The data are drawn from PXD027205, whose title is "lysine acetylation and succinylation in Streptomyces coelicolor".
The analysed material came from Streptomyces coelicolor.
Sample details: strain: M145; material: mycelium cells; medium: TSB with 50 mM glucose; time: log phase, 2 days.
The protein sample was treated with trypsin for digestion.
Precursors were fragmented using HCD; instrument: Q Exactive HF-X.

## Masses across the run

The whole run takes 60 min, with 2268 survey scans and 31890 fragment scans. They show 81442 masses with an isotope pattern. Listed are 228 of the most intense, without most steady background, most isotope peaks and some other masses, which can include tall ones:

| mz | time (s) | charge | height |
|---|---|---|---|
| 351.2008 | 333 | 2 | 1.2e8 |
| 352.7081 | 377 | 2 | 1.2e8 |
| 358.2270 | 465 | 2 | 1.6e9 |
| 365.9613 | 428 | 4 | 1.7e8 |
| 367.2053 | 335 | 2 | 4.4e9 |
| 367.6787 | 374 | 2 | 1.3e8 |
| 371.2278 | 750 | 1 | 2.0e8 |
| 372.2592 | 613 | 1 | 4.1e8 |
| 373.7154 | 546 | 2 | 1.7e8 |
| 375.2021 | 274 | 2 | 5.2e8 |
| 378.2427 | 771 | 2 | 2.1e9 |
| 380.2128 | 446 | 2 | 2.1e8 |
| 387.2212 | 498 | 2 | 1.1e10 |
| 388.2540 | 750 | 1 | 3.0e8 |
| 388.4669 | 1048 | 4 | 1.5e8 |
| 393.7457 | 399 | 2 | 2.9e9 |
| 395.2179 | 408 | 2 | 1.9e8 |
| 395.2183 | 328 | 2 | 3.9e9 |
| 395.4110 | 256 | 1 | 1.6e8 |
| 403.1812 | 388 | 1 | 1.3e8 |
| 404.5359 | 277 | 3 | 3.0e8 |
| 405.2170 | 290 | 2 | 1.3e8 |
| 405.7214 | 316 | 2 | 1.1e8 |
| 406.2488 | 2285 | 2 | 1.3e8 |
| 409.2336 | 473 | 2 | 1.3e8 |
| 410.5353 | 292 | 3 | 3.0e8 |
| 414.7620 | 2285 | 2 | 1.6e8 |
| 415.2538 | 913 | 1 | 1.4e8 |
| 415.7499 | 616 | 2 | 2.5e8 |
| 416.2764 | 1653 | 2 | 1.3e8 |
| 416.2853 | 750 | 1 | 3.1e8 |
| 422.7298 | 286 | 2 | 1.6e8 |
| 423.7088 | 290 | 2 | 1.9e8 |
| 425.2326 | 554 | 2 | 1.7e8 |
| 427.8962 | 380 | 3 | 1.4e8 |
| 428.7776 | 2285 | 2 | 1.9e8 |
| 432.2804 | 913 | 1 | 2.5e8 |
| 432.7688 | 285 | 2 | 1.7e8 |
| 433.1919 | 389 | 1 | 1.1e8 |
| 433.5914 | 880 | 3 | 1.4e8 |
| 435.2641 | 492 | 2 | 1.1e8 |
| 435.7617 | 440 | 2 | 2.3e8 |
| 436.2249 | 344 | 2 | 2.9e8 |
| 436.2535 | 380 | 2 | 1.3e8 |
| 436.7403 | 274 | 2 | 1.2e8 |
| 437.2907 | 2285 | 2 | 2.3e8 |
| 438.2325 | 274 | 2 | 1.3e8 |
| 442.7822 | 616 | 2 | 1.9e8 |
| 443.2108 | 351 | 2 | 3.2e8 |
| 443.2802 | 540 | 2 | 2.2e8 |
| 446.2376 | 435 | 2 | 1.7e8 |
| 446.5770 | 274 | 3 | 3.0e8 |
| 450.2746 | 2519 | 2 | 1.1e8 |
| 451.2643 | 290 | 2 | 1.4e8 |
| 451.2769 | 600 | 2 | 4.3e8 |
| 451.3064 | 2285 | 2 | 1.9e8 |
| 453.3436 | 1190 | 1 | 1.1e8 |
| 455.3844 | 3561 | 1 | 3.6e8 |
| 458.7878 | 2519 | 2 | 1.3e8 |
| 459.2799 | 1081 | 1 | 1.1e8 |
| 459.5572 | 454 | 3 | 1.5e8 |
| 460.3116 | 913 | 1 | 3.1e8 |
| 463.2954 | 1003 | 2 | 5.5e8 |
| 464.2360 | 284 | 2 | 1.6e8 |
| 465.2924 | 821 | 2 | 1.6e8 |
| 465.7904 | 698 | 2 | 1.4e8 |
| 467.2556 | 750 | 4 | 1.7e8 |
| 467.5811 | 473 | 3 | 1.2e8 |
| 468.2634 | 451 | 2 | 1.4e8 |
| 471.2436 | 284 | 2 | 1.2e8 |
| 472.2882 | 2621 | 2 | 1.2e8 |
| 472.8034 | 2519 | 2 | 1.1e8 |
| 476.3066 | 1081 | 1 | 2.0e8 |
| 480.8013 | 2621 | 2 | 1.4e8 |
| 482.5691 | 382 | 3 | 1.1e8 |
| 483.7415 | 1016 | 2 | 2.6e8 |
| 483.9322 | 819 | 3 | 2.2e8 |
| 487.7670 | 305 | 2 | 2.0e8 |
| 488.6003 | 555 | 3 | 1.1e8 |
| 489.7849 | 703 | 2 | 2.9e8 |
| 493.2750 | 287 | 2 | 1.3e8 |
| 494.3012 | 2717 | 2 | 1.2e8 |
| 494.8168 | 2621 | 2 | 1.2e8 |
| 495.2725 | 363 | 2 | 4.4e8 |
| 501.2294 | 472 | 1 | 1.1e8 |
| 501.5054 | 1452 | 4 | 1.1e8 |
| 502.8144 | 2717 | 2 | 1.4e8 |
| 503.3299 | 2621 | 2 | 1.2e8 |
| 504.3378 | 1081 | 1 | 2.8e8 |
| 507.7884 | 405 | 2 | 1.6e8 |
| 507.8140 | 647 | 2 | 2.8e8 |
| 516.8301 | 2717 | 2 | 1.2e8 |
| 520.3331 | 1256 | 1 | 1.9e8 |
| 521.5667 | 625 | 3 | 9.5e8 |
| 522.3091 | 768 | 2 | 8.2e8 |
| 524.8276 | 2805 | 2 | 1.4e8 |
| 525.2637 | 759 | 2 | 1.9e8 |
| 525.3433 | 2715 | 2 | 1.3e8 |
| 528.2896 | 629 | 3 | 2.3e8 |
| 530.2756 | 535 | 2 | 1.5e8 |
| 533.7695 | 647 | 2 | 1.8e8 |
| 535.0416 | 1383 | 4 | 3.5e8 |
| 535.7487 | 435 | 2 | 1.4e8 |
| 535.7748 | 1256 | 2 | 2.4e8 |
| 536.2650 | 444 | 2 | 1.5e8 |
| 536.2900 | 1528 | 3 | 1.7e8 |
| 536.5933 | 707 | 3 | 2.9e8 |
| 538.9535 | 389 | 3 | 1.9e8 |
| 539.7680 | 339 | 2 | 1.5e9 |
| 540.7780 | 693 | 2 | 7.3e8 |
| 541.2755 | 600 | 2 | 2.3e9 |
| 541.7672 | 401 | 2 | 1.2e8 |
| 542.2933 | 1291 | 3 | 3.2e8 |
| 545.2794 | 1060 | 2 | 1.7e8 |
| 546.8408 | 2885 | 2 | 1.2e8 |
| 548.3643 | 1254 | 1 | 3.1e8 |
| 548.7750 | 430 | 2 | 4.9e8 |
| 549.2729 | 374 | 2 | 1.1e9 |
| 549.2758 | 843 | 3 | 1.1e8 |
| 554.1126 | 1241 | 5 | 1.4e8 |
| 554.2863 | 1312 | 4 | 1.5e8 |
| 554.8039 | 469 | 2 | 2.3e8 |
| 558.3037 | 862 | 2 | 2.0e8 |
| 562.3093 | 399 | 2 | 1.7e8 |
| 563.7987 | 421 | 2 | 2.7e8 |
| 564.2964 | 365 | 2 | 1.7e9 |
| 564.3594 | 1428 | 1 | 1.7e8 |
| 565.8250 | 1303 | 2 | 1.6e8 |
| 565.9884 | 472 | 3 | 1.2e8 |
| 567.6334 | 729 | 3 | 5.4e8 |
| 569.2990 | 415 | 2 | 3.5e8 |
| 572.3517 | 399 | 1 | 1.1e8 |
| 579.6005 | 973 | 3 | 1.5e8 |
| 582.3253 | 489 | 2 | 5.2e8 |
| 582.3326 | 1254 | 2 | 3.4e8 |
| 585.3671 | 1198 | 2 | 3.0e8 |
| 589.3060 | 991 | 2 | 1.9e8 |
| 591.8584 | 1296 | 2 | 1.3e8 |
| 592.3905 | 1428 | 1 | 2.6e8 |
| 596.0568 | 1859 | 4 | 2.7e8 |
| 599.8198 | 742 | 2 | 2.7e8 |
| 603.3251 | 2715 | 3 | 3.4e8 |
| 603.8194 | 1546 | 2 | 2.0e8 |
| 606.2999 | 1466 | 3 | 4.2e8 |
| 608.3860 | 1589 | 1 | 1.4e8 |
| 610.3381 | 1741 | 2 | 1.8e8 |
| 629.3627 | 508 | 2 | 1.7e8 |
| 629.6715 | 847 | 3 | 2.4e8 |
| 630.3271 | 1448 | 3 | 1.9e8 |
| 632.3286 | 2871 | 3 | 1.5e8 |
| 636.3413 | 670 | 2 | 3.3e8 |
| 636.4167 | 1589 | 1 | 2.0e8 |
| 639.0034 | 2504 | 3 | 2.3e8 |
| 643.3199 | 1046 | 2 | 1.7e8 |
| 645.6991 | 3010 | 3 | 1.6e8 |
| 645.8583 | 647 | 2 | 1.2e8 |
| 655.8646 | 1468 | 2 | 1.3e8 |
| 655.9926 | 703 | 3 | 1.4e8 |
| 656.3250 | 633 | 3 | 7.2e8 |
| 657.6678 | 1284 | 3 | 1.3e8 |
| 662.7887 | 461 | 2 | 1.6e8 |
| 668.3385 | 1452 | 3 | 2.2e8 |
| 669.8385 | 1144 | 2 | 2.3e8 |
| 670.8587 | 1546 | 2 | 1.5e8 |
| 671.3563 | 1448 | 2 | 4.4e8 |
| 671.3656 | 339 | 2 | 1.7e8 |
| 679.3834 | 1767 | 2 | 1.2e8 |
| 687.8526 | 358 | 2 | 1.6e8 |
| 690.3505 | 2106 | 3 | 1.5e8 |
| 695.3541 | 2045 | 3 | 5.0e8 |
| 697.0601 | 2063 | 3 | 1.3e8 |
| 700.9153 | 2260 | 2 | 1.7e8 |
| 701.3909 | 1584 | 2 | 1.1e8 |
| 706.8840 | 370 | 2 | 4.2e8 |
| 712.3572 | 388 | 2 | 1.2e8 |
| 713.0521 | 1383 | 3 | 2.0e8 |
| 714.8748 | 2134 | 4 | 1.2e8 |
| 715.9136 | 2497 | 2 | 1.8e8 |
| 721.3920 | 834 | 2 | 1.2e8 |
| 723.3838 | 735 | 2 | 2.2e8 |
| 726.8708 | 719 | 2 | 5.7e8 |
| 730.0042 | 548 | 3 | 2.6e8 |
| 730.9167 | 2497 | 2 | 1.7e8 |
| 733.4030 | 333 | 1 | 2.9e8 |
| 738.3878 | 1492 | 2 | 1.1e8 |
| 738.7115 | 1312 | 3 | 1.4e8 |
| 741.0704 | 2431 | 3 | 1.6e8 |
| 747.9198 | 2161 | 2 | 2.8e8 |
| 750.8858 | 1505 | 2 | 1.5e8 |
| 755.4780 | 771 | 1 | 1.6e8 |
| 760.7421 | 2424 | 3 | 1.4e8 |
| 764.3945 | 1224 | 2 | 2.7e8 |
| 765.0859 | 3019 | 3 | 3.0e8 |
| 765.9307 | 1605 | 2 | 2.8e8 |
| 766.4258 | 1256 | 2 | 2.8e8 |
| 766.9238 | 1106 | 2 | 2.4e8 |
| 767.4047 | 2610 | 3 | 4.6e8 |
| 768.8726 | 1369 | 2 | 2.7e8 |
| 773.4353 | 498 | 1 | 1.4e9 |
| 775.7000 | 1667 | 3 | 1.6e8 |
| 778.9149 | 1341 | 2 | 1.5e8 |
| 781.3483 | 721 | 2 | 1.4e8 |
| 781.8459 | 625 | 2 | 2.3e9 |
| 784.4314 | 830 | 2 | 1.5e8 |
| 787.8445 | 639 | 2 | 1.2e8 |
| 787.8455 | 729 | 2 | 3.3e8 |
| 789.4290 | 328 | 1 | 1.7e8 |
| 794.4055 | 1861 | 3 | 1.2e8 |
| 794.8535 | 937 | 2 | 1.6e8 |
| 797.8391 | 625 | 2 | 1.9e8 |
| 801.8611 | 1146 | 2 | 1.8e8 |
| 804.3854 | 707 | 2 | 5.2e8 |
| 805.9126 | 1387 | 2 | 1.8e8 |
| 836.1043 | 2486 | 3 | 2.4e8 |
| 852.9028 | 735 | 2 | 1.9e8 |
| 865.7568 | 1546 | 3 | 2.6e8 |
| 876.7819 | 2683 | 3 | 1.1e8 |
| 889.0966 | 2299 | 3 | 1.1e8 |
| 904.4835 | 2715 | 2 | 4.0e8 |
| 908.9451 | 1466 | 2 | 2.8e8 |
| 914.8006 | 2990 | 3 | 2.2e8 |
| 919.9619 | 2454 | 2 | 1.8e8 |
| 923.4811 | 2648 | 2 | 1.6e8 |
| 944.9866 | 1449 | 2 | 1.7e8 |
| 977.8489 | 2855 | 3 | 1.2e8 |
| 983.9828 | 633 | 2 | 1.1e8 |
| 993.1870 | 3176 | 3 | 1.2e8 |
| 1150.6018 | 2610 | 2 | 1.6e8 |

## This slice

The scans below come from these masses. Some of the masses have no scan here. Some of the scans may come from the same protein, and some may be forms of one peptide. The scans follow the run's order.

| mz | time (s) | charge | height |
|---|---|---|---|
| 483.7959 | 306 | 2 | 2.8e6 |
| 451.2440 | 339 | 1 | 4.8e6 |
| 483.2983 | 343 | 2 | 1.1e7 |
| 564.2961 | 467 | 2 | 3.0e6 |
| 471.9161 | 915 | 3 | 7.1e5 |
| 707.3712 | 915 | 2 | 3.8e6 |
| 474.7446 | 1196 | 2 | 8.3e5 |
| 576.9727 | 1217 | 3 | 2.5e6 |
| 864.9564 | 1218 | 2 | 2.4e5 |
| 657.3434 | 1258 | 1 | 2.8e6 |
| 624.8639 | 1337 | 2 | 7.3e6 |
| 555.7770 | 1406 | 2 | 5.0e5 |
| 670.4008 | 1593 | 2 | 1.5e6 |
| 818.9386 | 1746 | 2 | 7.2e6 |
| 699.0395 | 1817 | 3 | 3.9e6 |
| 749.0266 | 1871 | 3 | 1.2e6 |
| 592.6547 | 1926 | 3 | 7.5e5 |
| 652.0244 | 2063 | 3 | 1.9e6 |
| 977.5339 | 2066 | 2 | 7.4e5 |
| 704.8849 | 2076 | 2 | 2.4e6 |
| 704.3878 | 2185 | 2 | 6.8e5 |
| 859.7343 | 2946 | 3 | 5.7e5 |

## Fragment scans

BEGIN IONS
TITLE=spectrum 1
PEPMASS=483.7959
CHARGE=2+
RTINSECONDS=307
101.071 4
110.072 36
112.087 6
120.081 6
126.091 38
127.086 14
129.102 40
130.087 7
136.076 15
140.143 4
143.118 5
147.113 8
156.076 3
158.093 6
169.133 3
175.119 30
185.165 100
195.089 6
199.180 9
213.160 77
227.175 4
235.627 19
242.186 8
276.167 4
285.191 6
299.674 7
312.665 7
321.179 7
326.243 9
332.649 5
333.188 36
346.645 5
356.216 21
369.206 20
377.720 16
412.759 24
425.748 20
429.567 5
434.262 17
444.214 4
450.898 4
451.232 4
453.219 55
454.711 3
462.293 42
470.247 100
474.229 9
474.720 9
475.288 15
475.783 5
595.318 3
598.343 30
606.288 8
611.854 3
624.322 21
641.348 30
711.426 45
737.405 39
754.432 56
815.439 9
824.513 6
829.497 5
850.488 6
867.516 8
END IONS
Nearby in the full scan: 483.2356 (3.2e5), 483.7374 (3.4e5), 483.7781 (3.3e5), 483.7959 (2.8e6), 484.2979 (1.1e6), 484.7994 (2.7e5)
Proposed sequence: VLLK(carb)HGTR
Confidence: 90%
Other possibilities: -
From: sulfate adenylyltransferase (cysN, Q9ADG6)
Fragment matches:
imm H 110.072
imm R-NH3 112.087
y1-NH3 158.093
y1 175.119
a2 185.165
int(HG) 195.089
int(LL-CO) 199.180
b2 213.160
int(LL) 227.175
y4++ 235.627
y2 276.167
int(LK(carb)) 285.191
y5-NH3++ 312.665
y5++ 321.179
b3 326.243
y3 333.188
y6-NH3++ 369.206
y6++ 377.720
y7-NH3++ 425.748
y7++ 434.262
y4-NH3 453.219
y4 470.247
y5-NH3 624.322
y5 641.348
y6-NH3 737.405
y6 754.432
y7-NH3 850.488
y7 867.516

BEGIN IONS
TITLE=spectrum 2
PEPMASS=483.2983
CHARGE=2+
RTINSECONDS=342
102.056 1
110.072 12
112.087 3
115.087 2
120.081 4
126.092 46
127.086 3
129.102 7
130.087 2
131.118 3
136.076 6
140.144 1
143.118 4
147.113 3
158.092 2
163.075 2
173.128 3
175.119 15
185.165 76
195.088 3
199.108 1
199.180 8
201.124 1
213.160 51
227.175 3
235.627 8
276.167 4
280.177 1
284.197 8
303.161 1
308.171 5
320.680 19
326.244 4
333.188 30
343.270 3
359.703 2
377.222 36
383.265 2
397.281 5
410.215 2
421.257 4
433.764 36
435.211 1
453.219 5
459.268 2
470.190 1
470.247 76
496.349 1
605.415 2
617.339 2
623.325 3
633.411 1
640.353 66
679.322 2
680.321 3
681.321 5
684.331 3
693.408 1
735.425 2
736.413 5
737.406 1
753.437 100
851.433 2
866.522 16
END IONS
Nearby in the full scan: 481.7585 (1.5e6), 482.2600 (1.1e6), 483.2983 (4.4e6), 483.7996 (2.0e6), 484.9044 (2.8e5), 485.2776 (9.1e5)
Compared with scan 1, this peptide measures about 1.00 Da lighter. Recurring here: that scan's b2, b3, y1, y2, y3, y4 and y4++. Moved by the same mass, divided by the ion's charge: that scan's y5 to 640.353, y5++ to 320.680, y6 to 753.437, y6++ to 377.222, y7 to 866.522.
Proposed sequence: VLLK(ac)HGTR
Confidence: 99%
Other possibilities: -
From: sulfate adenylyltransferase (cysN, Q9ADG6)
Fragment matches:
imm H 110.072
imm R-NH3 112.087
imm K(ac)-NH3 126.092
imm K(ac) 143.118
y1-NH3 158.092
y1 175.119
a2 185.165
int(HG) 195.088
int(LL-CO) 199.180
b2 213.160
int(LL) 227.175
y4++ 235.627
y2 276.167
int(K(ac)H-CO) 280.177
int(LK(ac)) 284.197
int(K(ac)H) 308.171
y5++ 320.680
b3 326.244
y3 333.188
y6++ 377.222
int(LLK(ac)) 397.281
int(LK(ac)H) 421.257
y7++ 433.764
y4-NH3 453.219
y4 470.247
b4 496.349
a5 605.415
y5-NH3 623.325
b5 633.411
y5 640.353
y6-H2O 735.425
y6-NH3 736.413
y6 753.437
y7 866.522

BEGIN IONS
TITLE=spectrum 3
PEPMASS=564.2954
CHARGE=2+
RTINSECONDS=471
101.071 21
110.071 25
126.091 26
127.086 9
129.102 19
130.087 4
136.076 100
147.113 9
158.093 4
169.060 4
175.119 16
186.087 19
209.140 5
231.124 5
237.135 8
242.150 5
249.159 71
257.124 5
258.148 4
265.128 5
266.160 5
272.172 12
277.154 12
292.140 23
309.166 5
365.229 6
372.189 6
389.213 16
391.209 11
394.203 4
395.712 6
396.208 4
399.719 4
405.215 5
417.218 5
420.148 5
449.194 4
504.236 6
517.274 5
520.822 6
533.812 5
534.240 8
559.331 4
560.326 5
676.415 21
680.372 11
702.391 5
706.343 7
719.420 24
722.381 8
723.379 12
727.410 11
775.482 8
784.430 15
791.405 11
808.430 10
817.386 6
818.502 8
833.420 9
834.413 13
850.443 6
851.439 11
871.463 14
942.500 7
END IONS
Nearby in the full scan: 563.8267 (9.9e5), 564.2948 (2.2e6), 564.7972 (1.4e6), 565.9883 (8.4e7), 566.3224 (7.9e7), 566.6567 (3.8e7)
Proposed sequence: ANASGPLAEAAR
Confidence: 90%
Other possibilities: -
From: Secreted protein (SCO3607, Q9XAJ5)
Fragment matches:
a2 158.093
b2-NH3 169.060
y1 175.119
b2 186.087
b3 257.124
y5 517.274
y7 727.410
y8 784.430
y9 871.463
y10 942.500

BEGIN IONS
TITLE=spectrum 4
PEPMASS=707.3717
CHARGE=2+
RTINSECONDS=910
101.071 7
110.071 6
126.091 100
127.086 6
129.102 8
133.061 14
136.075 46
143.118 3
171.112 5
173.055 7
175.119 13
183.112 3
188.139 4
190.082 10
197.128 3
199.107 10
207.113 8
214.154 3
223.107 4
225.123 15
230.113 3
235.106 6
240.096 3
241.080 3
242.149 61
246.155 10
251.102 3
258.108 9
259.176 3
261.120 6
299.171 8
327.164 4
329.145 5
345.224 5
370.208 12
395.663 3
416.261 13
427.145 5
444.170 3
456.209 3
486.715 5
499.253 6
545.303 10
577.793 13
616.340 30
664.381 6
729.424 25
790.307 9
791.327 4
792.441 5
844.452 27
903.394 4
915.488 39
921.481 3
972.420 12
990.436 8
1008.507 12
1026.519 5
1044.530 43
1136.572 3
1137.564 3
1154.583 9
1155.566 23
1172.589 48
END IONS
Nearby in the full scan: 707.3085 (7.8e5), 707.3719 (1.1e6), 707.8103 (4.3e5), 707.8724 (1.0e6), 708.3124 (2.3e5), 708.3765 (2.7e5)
Proposed sequence: AK(ac)QEADIAEAVAR
Confidence: 99%
Other possibilities: -
From: Secreted protein (SCO3607, Q9XAJ5)
Fragment matches:
imm Q 101.071
imm K(ac)-NH3 126.091
imm K(ac) 143.118
int(AV) 171.112
y1 175.119
a2 214.154
b2-NH3 225.123
int(QE-CO) 230.113
int(QE-H2O) 240.096
b2 242.149
y2 246.155
int(QE) 258.108
int(K(ac)Q) 299.171
int(QEA) 329.145
y3 345.224
b3 370.208
y4 416.261
int(QEAD) 444.170
b4 499.253
y5 545.303
y11-H2O++ 577.793
y6 616.340
y7 729.424
y8 844.452
y9 915.488
y10-H2O 1026.519
y10 1044.530
y11-H2O 1154.583
y11-NH3 1155.566
y11 1172.589

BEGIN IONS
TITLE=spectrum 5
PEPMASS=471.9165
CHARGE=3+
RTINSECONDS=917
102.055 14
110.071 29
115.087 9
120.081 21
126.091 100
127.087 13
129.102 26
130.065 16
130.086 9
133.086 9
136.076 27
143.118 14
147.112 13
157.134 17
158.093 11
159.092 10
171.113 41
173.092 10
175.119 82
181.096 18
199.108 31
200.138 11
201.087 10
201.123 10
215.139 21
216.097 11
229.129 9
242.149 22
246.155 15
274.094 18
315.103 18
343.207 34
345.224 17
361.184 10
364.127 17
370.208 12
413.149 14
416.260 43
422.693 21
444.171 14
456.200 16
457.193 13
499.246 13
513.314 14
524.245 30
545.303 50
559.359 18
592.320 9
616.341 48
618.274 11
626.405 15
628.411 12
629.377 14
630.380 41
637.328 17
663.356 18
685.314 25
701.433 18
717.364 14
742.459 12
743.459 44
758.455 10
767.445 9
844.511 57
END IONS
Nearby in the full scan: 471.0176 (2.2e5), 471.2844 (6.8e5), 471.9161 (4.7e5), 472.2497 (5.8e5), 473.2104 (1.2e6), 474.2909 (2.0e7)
Same neutral mass as scan 4, in a different charge state and at about the same time. The peaks in common include that scan's b3, b4, y1, y2, y3, y4, y5 and y6.
Proposed sequence: AK(ac)QEADIAEAVAR
Confidence: 99%
Other possibilities: -
From: Secreted protein (SCO3607, Q9XAJ5)
Fragment matches:
imm E 102.055
imm K(ac)-NH3 126.091
imm K(ac) 143.118
y1-NH3 158.093
y1 175.119
y2-NH3 229.129
b2 242.149
y2 246.155
y3 345.224
b3 370.208
y4 416.260
int(QEAD) 444.171
b4 499.246
y5 545.303
y6 616.341
b6 685.314

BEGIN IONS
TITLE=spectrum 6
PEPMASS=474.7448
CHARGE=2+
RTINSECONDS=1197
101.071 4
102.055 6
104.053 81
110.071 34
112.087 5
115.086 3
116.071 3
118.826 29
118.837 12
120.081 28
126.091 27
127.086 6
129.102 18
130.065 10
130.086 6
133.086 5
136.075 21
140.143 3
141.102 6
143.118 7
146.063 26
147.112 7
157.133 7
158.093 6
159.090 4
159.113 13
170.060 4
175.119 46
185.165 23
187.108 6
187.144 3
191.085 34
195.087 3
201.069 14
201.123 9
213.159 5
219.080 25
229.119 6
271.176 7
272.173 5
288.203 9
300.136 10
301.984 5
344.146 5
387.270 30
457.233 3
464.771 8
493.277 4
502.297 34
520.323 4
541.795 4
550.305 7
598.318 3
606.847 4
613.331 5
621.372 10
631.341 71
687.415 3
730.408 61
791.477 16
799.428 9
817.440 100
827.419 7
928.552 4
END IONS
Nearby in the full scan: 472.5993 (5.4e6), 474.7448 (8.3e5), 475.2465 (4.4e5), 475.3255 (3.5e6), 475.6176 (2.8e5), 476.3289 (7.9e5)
Proposed sequence: MSVEDVIR
Confidence: 99%
Other possibilities: -
From: Secreted protein (SCO3607, Q9XAJ5)
Fragment matches:
imm E 102.055
imm M 104.053
imm R-NH3 112.087
y1-NH3 158.093
int(SV-CO) 159.113
y1 175.119
int(VI-CO) 185.165
int(SV) 187.108
a2 191.085
b2-H2O 201.069
int(VE-CO) 201.123
int(VI) 213.159
b2 219.080
int(VE) 229.119
y2-NH3 271.176
y2 288.203
b3-H2O 300.136
int(VED) 344.146
y3 387.270
y4 502.297
y5-H2O 613.331
y5 631.341
y6 730.408
y7-H2O 799.428
y7 817.440

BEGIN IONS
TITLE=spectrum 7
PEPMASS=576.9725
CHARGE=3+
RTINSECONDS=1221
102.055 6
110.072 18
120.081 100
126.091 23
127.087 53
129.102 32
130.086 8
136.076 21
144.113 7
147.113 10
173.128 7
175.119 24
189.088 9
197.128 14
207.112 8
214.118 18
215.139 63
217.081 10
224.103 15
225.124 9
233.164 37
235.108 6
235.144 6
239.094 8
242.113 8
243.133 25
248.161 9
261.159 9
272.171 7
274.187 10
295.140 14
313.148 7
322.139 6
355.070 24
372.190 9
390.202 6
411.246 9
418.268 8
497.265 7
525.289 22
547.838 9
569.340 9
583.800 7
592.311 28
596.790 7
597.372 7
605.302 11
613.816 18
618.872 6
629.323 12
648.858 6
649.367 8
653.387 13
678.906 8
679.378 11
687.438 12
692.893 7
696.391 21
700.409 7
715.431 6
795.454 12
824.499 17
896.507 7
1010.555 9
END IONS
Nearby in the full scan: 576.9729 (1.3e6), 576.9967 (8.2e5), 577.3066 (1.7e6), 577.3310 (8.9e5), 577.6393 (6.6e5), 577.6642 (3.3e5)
Proposed sequence: ELFISENTVK(carb)NHVR
Confidence: 90%
Other possibilities: -
From: Two-component system response regulator (SCO3008, Q9KYX3)
Fragment matches:
a1 102.055
imm H 110.072
imm F 120.081
y1 175.119
int(SE-CO) 189.088
a2 215.139
int(SE) 217.081
b2-H2O 225.124
int(LF-CO) 233.164
b2 243.133
int(LF) 261.159
y2 274.187
b3-H2O 372.190
b3 390.202
y3 411.246
y8-NH3++ 497.265
y4 525.289
y10-NH3++ 605.302
y10++ 613.816
y5 696.391
y6 795.454
y7 896.507
y8 1010.555

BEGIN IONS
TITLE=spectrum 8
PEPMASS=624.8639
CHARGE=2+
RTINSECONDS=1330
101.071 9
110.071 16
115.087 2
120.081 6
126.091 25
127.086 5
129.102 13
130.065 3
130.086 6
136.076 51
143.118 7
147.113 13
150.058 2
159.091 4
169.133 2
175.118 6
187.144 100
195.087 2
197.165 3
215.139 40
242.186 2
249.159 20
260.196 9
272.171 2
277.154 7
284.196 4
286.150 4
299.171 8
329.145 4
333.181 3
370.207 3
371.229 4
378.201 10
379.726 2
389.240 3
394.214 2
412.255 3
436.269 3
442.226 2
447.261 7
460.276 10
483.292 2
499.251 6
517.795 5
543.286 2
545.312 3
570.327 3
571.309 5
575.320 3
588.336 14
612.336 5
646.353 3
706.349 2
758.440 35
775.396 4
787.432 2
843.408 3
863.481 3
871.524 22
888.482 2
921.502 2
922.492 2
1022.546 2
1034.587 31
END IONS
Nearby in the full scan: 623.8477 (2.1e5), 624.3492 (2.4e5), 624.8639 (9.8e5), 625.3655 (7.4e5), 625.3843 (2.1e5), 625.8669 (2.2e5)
Proposed sequence: TLYLK(ac)QAEIK
Confidence: 99%
Other possibilities: -
From: Secreted protein (SCO3607, Q9XAJ5)
Fragment matches:
imm Q 101.071
imm K(ac)-NH3 126.091
y1-H2O 129.102
y1-NH3 130.086
imm Y 136.076
imm K(ac) 143.118
y1 147.113
a2 187.144
b2 215.139
y2-H2O 242.186
int(LY-CO) 249.159
y2 260.196
int(LY) 277.154
int(LK(ac)) 284.196
int(K(ac)Q) 299.171
int(QAE) 329.145
int(K(ac)QA) 370.207
y3-H2O 371.229
b3 378.201
y6++ 379.726
y3 389.240
int(LK(ac)Q) 412.255
y7++ 436.269
int(QAEI) 442.226
int(YLK(ac)) 447.261
y4 460.276
int(LK(ac)QA) 483.292
int(K(ac)QAE) 499.251
y8++ 517.795
y5-H2O 570.327
y5-NH3 571.309
int(YLK(ac)Q) 575.320
y5 588.336
y6 758.440
y7 871.524
y8 1034.587

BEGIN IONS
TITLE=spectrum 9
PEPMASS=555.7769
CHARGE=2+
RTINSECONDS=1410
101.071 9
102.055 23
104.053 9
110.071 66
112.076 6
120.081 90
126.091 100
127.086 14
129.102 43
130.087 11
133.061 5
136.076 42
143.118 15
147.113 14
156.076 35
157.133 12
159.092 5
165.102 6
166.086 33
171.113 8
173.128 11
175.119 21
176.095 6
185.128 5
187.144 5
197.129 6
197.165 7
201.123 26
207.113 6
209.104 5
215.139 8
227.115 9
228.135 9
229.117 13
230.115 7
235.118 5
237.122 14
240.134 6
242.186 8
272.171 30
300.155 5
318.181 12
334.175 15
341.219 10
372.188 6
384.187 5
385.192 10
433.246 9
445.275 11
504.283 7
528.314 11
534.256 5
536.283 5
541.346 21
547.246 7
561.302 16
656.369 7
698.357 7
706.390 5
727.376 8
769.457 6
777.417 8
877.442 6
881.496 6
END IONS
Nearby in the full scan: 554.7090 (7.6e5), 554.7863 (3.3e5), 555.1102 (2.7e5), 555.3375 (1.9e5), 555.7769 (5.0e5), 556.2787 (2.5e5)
Proposed sequence: YK(ac)VAGPSEAF
Confidence: 85%
Other possibilities: something else - 15%
From: Secreted protein (SCO3607, Q9XAJ5)
Fragment matches:
imm E 102.055
imm F 120.081
imm K(ac)-NH3 126.091
imm Y 136.076
imm K(ac) 143.118
y1 166.086
int(VAG) 228.135
y2 237.122
b2 334.175
int(K(ac)VA) 341.219
b3 433.246
b4 504.283
b5 561.302
b7-H2O 727.376

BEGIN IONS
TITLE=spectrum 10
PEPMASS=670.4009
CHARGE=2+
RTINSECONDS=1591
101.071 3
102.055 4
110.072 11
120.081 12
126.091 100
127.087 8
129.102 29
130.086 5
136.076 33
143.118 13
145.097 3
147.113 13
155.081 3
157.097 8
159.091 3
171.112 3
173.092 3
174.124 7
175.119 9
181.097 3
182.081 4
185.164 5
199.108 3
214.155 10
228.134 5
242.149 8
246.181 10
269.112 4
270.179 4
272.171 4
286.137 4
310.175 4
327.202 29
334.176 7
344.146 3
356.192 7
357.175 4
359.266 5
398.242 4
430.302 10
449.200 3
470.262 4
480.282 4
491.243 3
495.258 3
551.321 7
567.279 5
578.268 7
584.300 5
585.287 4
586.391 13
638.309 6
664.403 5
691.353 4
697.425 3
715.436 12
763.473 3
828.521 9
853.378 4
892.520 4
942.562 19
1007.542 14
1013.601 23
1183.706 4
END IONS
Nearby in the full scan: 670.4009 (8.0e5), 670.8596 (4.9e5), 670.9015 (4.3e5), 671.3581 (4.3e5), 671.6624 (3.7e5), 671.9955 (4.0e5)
Proposed sequence: GVK(ac)ANLEGVAIVK
Confidence: 99%
Other possibilities: -
From: Secreted protein (SCO3607, Q9XAJ5)
Fragment matches:
imm E 102.055
imm K(ac)-NH3 126.091
a2 129.102
y1-NH3 130.086
imm K(ac) 143.118
y1 147.113
b2 157.097
int(GVA) 228.134
y2 246.181
b3-NH3 310.175
b3 327.202
int(K(ac)AN) 356.192
int(NLE) 357.175
y3 359.266
b4 398.242
y4 430.302
b5-NH3 495.258
y6 586.391
y7-H2O 697.425
y7 715.436
y8 828.521
y9 942.562
y10 1013.601
y11 1183.706

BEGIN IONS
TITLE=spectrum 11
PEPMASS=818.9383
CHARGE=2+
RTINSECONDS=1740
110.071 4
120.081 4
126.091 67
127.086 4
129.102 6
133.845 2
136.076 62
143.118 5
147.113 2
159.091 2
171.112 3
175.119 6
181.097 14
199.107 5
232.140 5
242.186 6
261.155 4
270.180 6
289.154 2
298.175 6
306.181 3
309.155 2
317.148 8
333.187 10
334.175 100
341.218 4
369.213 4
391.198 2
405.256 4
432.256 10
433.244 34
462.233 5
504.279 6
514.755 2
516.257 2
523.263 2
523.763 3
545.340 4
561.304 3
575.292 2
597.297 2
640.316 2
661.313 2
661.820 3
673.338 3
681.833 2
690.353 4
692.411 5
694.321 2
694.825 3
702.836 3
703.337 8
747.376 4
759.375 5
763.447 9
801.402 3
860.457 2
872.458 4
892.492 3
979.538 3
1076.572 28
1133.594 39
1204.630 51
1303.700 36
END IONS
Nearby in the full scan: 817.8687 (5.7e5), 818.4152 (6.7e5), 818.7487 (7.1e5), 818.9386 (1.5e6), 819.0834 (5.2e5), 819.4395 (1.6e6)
Relative to scan 9, this peptide measures about 526.32 Da heavier. The peaks in common include that scan's b2, b3, b4 and b5. Shifted by that mass: scan 9's y1 to 692.411 (y6 here), y2 to 763.447 (y7 here).
Proposed sequence: YK(ac)VAGPSEAFIVTGR
Confidence: 99%
Other possibilities: -
From: Secreted protein (SCO3607, Q9XAJ5)
Fragment matches:
imm F 120.081
imm K(ac)-NH3 126.091
imm Y 136.076
imm K(ac) 143.118
int(VA) 171.112
y1 175.119
y2 232.140
int(K(ac)V-CO) 242.186
int(K(ac)V) 270.180
a2 306.181
b2-NH3 317.148
y3 333.187
b2 334.175
int(K(ac)VA) 341.218
y4 432.256
b3 433.244
b4 504.279
y5 545.340
b5 561.304
y6 692.411
y7 763.447
y8 892.492
y10 1076.572
y11 1133.594
y12 1204.630
y13 1303.700

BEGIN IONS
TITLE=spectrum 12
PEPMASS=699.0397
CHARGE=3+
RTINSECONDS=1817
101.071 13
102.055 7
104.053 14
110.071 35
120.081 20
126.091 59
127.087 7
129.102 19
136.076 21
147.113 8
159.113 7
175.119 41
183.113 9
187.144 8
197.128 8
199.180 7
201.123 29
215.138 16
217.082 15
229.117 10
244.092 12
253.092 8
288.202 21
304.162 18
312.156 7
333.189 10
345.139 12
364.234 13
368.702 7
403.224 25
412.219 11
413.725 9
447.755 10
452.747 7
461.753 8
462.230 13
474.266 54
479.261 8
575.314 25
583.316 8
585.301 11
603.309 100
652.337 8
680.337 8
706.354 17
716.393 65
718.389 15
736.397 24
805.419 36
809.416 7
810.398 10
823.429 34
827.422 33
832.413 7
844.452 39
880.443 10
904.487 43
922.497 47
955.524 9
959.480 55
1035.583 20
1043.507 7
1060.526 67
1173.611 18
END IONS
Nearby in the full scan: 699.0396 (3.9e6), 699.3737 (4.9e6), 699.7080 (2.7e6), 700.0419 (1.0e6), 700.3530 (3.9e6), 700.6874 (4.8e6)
Proposed sequence: LLHDSK(ac)SVLTDQLEAVER
Confidence: 99%
Other possibilities: -
From: sulfate adenylyltransferase (cysN, Q9ADG6)
Fragment matches:
imm Q 101.071
imm E 102.055
imm H 110.071
imm K(ac)-NH3 126.091
y1 175.119
int(LT-CO) 187.144
int(LT-H2O) 197.128
a2 199.180
int(VE-CO) 201.123
int(LT) 215.138
int(TD) 217.082
int(VE) 229.117
int(DQ) 244.092
int(HD) 253.092
y2 304.162
int(TDQ) 345.139
b3 364.234
b6++ 368.702
b7++ 412.219
y7-H2O++ 413.725
b8-H2O++ 452.747
b8++ 461.753
y4 474.266
b4 479.261
y5-H2O 585.301
y5 603.309
y6 716.393
b6-H2O 718.389
b6 736.397
b7-H2O 805.419
b7 823.429
y7-NH3 827.422
y7 844.452
b8-H2O 904.487
b8 922.497
y8 959.480
b9 1035.583
y9-NH3 1043.507
y9 1060.526
y10 1173.611

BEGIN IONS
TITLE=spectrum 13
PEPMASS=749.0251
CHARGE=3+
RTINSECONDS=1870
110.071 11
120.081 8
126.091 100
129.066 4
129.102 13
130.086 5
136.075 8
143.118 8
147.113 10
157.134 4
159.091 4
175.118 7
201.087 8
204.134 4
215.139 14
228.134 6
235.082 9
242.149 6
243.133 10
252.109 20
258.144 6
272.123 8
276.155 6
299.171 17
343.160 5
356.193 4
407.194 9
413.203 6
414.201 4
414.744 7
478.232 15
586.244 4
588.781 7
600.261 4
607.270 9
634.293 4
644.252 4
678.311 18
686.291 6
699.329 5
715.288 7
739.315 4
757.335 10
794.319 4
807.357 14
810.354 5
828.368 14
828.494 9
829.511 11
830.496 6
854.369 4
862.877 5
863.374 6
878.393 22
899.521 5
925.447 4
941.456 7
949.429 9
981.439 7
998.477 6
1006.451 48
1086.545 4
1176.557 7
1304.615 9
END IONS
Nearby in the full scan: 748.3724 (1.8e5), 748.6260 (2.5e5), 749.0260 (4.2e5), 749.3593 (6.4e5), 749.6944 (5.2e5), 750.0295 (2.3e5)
Proposed sequence: LEGDAEAAAIGAK(ac)GAAEAEAMEK
Confidence: 99%
Other possibilities: -
From: Secreted protein (SCO3607, Q9XAJ5)
Fragment matches:
imm K(ac)-NH3 126.091
int(GA) 129.066
y1-H2O 129.102
y1-NH3 130.086
imm K(ac) 143.118
y1 147.113
int(AE) 201.087
a2 215.139
int(K(ac)G) 228.134
int(AK(ac)) 242.149
b2 243.133
y2-H2O 258.144
int(AEA) 272.123
y2 276.155
int(GAK(ac)) 299.171
int(AEAA) 343.160
int(GAK(ac)G) 356.193
y3 407.194
y4 478.232
y11++ 588.781
y5 607.270
y6 678.311
b7 686.291
b8 757.335
y7 807.357
b9-H2O 810.354
b9 828.368
y8 878.393
b10 941.456
y9 949.429
b11 998.477
y10 1006.451
y11 1176.557
y13 1304.615

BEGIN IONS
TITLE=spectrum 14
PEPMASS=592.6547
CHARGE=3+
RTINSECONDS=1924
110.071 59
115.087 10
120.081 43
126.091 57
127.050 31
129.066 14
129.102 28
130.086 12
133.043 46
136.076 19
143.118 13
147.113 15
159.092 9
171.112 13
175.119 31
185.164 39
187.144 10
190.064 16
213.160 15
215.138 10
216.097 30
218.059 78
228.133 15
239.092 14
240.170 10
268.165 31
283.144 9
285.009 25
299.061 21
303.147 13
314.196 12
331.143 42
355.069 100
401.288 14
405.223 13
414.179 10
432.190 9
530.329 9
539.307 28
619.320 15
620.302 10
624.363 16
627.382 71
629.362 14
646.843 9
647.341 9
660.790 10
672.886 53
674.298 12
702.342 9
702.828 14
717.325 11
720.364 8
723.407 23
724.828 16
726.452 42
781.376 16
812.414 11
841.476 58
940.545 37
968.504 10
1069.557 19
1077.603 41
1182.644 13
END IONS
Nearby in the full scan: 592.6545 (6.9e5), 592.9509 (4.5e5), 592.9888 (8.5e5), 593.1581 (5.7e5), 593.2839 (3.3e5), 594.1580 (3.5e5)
Proposed sequence: C(cam)GLTPK(ac)HVDVPELLR
Confidence: 99%
Other possibilities: -
From: mannose-6-phosphate isomerase (manA, Q9KZL9)
Fragment matches:
imm H 110.071
imm K(ac)-NH3 126.091
a1 133.043
imm K(ac) 143.118
int(GL) 171.112
y1 175.119
int(LT-CO) 187.144
a2 190.064
int(LT) 215.138
b2 218.059
int(PK(ac)-CO) 240.170
int(PK(ac)) 268.165
a3 303.147
y5++ 314.196
b3 331.143
y3 401.288
int(PK(ac)H) 405.223
b4-H2O 414.179
b4 432.190
y4 530.329
y9++ 539.307
int(PK(ac)HVD) 619.320
y10++ 624.363
y5 627.382
y11++ 672.886
y12++ 723.407
y6 726.452
y7 841.476
y8 940.545
y9 1077.603

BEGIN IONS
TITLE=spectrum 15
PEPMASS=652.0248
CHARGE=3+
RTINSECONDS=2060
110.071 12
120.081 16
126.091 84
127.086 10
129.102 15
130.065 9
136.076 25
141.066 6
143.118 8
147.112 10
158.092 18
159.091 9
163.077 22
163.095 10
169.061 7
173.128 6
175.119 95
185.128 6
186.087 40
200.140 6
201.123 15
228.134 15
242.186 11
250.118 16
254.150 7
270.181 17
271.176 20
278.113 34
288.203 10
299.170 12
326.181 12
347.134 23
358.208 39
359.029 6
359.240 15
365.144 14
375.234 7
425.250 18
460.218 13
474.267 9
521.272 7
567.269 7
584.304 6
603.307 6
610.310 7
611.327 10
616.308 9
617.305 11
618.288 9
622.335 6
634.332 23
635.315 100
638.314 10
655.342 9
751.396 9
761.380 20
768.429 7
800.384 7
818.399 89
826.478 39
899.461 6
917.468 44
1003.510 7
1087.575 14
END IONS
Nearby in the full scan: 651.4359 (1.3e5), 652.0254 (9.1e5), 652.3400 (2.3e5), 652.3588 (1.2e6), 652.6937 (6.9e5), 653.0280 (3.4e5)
Proposed sequence: ANLEGVAIVK(ac)VGGTEDAIR
Confidence: 99%
Other possibilities: -
From: Secreted protein (SCO3607, Q9XAJ5)
Fragment matches:
imm K(ac)-NH3 126.091
imm K(ac) 143.118
a2 158.092
b2-NH3 169.061
y1 175.119
b2 186.087
int(GVA) 228.134
a3 271.176
y2 288.203
b3 299.170
y3 359.240
y4 474.267
b6 584.304
y5 603.307
b7-NH3 638.314
b7 655.342
b8-NH3 751.396
y7 761.380
b8 768.429
y8-H2O 800.384
y8 818.399
y9-H2O 899.461
y9 917.468
y10 1087.575

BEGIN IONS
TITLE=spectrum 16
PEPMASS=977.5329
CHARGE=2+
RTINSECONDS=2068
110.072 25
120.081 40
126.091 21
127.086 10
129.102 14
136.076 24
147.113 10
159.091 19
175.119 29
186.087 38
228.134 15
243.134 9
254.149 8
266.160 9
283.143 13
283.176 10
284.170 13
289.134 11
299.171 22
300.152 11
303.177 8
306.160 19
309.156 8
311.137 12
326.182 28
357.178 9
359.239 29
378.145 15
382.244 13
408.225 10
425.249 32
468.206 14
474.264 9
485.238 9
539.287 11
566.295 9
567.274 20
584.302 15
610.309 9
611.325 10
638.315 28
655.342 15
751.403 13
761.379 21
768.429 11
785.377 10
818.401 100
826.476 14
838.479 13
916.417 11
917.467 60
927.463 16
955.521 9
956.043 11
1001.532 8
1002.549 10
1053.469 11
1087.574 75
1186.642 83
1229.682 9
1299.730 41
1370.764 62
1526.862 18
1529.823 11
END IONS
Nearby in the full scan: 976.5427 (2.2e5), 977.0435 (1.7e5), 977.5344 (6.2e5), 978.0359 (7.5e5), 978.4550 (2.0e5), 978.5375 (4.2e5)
The same neutral mass as scan 15, at another charge and at about the same time. Shared peaks include that scan's b8, y1, y3, y4, y7, y8, y9 and y10.
Proposed sequence: ANLEGVAIVK(ac)VGGTEDAIR
Confidence: 99%
Other possibilities: -
From: Secreted protein (SCO3607, Q9XAJ5)
Fragment matches:
imm K(ac)-NH3 126.091
y1 175.119
b2 186.087
int(NL) 228.134
int(LE) 243.134
b3 299.171
int(NLE) 357.178
y3 359.239
b5-NH3 468.206
y4 474.264
b5 485.238
b6-H2O 566.295
b6-NH3 567.274
b6 584.302
b7-NH3 638.315
b7 655.342
b8-NH3 751.403
y7 761.379
b8 768.429
y8 818.401
y9 917.467
y10 1087.574
y11 1186.642
y12 1299.730
y13 1370.764
y15 1526.862

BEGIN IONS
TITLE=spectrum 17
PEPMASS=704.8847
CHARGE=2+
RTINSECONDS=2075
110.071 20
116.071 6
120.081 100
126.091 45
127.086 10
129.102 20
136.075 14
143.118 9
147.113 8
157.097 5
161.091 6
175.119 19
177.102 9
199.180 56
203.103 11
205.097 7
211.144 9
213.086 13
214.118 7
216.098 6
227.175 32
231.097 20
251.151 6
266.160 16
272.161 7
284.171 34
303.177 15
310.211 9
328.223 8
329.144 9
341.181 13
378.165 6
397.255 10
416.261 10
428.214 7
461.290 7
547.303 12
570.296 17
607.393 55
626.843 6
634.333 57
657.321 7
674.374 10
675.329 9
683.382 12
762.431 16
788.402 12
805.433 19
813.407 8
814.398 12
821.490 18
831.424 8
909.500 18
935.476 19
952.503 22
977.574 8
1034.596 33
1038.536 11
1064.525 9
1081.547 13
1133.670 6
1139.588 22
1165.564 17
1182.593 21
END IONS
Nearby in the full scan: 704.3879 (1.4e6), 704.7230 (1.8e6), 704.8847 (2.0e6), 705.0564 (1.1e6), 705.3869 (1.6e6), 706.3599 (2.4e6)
Proposed sequence: LLTEFK(carb)SMIQR
Confidence: 90%
Other possibilities: -
From: Two-component system response regulator (SCO3008, Q9KYX3)
Fragment matches:
imm F 120.081
y1 175.119
a2 199.180
int(TE-CO) 203.103
int(TE-H2O) 213.086
b2 227.175
int(TE) 231.097
y2 303.177
b3-H2O 310.211
b3 328.223
int(TEF) 378.165
y3 416.261
y4 547.303
y5 634.333
y6-NH3 788.402
y6 805.433
y7-NH3 935.476
y7 952.503
y8-NH3 1064.525
y8 1081.547
y9-NH3 1165.564
y9 1182.593

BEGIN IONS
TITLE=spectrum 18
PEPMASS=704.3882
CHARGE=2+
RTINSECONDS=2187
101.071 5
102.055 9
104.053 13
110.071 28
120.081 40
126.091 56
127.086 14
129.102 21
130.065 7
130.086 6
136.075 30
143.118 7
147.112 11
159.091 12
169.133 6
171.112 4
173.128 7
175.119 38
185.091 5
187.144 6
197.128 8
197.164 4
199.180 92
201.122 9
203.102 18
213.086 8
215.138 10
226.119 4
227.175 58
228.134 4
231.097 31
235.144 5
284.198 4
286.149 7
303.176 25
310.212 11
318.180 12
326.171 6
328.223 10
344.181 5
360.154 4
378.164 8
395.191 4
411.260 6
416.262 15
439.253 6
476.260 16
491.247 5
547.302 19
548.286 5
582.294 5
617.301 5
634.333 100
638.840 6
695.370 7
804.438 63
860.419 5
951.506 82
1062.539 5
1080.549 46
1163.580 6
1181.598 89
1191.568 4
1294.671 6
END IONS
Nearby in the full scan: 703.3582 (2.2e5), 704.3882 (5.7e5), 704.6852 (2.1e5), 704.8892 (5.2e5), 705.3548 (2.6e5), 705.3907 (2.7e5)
Compared with scan 17, this peptide measures about 0.99 Da lighter. Recurring here: scan 17's b2, b3, y1, y2, y3, y4 and y5. Shifted by that mass: that scan's y6 to 804.438, y7 to 951.506, y8 to 1080.549, y9 to 1181.598.
Proposed sequence: LLTEFK(ac)SMIQR
Confidence: 99%
Other possibilities: -
From: Two-component system response regulator (SCO3008, Q9KYX3)
Fragment matches:
imm Q 101.071
imm E 102.055
imm M 104.053
imm F 120.081
imm K(ac)-NH3 126.091
imm K(ac) 143.118
y1 175.119
int(LT-CO) 187.144
int(LT-H2O) 197.128
a2 199.180
int(TE-CO) 203.102
int(TE-H2O) 213.086
int(LT) 215.138
b2 227.175
int(TE) 231.097
y2-NH3 286.149
y2 303.176
b3-H2O 310.212
int(FK(ac)) 318.180
int(LTE-H2O) 326.171
b3 328.223
int(LTE) 344.181
int(TEF-H2O) 360.154
int(TEF) 378.164
y3 416.262
b4-H2O 439.253
y7++ 476.260
int(LTEF) 491.247
y4 547.302
y9-H2O++ 582.294
y5-NH3 617.301
y5 634.333
y10-H2O++ 638.840
y6 804.438
y7 951.506
y8-H2O 1062.539
y8 1080.549
y9-H2O 1163.580
y9 1181.598
y10 1294.671

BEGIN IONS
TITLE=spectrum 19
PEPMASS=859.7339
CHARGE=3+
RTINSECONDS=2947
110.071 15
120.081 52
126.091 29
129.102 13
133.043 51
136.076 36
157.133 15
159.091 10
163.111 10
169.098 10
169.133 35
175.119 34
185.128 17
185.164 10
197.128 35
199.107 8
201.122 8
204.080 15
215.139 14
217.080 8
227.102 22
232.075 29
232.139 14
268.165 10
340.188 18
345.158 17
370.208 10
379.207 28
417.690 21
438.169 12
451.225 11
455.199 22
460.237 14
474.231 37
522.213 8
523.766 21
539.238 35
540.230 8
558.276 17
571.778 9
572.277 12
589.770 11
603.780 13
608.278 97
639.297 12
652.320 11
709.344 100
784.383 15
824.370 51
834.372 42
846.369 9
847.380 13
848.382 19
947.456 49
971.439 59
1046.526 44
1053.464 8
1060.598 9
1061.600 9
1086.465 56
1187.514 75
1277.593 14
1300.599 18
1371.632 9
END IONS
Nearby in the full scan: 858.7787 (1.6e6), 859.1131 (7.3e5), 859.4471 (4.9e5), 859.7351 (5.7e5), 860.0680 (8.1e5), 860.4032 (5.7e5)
Proposed sequence: DANHK(ac)PELVC(cam)ALTDFDGLC(cam)GFR
Confidence: 99%
Other possibilities: -
From: mannose-6-phosphate isomerase (manA, Q9KZL9)
Fragment matches:
imm H 110.071
imm F 120.081
imm K(ac)-NH3 126.091
imm C(cam) 133.043
int(AL-CO) 157.133
y1 175.119
int(AL) 185.128
int(LT-H2O) 197.128
int(PE-CO) 199.107
int(C(cam)A-CO) 204.080
int(LT) 215.139
int(TD) 217.080
int(PE) 227.102
int(C(cam)A) 232.075
int(K(ac)P) 268.165
int(PEL) 340.188
int(C(cam)AL) 345.158
y3 379.207
b7++ 417.690
b4 438.169
b8++ 474.231
y4-NH3 522.213
b9++ 523.766
y4 539.238
b10++ 603.780
b5 608.278
b11++ 639.297
y5 652.320
y6 709.344
y7 824.370
b7 834.372
b8 947.456
y8 971.439
b9 1046.526
y9 1086.465
y10 1187.514
b11 1277.593
y11 1300.599
y12 1371.632

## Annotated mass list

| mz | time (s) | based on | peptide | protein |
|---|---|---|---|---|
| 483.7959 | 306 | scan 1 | VLLK(carb)HGTR | cysN |
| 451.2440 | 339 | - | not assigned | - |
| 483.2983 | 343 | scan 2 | VLLK(ac)HGTR | cysN |
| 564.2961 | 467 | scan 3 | ANASGPLAEAAR | Secreted protein (Q9XAJ5) |
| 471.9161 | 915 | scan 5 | AK(ac)QEADIAEAVAR | Secreted protein (Q9XAJ5) |
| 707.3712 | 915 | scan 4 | AK(ac)QEADIAEAVAR | Secreted protein (Q9XAJ5) |
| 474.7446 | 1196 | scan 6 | MSVEDVIR | Secreted protein (Q9XAJ5) |
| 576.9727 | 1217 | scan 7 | ELFISENTVK(carb)NHVR | Two-component system response regulator (Q9KYX3) |
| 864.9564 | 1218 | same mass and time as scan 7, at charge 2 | ELFISENTVK(carb)NHVR | Two-component system response regulator (Q9KYX3) |
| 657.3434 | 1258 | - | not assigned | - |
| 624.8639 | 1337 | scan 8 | TLYLK(ac)QAEIK | Secreted protein (Q9XAJ5) |
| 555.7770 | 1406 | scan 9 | YK(ac)VAGPSEAF | Secreted protein (Q9XAJ5) |
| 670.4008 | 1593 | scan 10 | GVK(ac)ANLEGVAIVK | Secreted protein (Q9XAJ5) |
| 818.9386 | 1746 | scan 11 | YK(ac)VAGPSEAFIVTGR | Secreted protein (Q9XAJ5) |
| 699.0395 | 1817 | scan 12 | LLHDSK(ac)SVLTDQLEAVER | cysN |
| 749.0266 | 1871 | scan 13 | LEGDAEAAAIGAK(ac)GAAEAEAMEK | Secreted protein (Q9XAJ5) |
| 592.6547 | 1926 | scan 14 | C(cam)GLTPK(ac)HVDVPELLR | manA |
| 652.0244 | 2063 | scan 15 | ANLEGVAIVK(ac)VGGTEDAIR | Secreted protein (Q9XAJ5) |
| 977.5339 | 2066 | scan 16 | ANLEGVAIVK(ac)VGGTEDAIR | Secreted protein (Q9XAJ5) |
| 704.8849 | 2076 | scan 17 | LLTEFK(carb)SMIQR | Two-component system response regulator (Q9KYX3) |
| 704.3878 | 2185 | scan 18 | LLTEFK(ac)SMIQR | Two-component system response regulator (Q9KYX3) |
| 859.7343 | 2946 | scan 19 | DANHK(ac)PELVC(cam)ALTDFDGLC(cam)GFR | manA |

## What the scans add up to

- Scans 1, 2 and 12: 2 peptides of sulfate adenylyltransferase (cysN, Q9ADG6). These scans cover residues 41-58 and 350-357 of its 451 residues.
- Scans 3, 4, 5, 6, 8, 9, 10, 11, 13, 15 and 16: 9 peptides of Secreted protein (SCO3607, Q9XAJ5). These scans cover residues 26-40, 99-120, 152-159, 209-221, 241-250, 260-271 and 362-384 of its 489 residues.
- Scans 7, 17 and 18: 2 peptides of Two-component system response regulator (SCO3008, Q9KYX3). These scans cover residues 167-177 and 212-225 of its 252 residues.
- Scans 14 and 19: 2 peptides of mannose-6-phosphate isomerase (manA, Q9KZL9). These scans cover residues 123-144 and 271-285 of its 383 residues.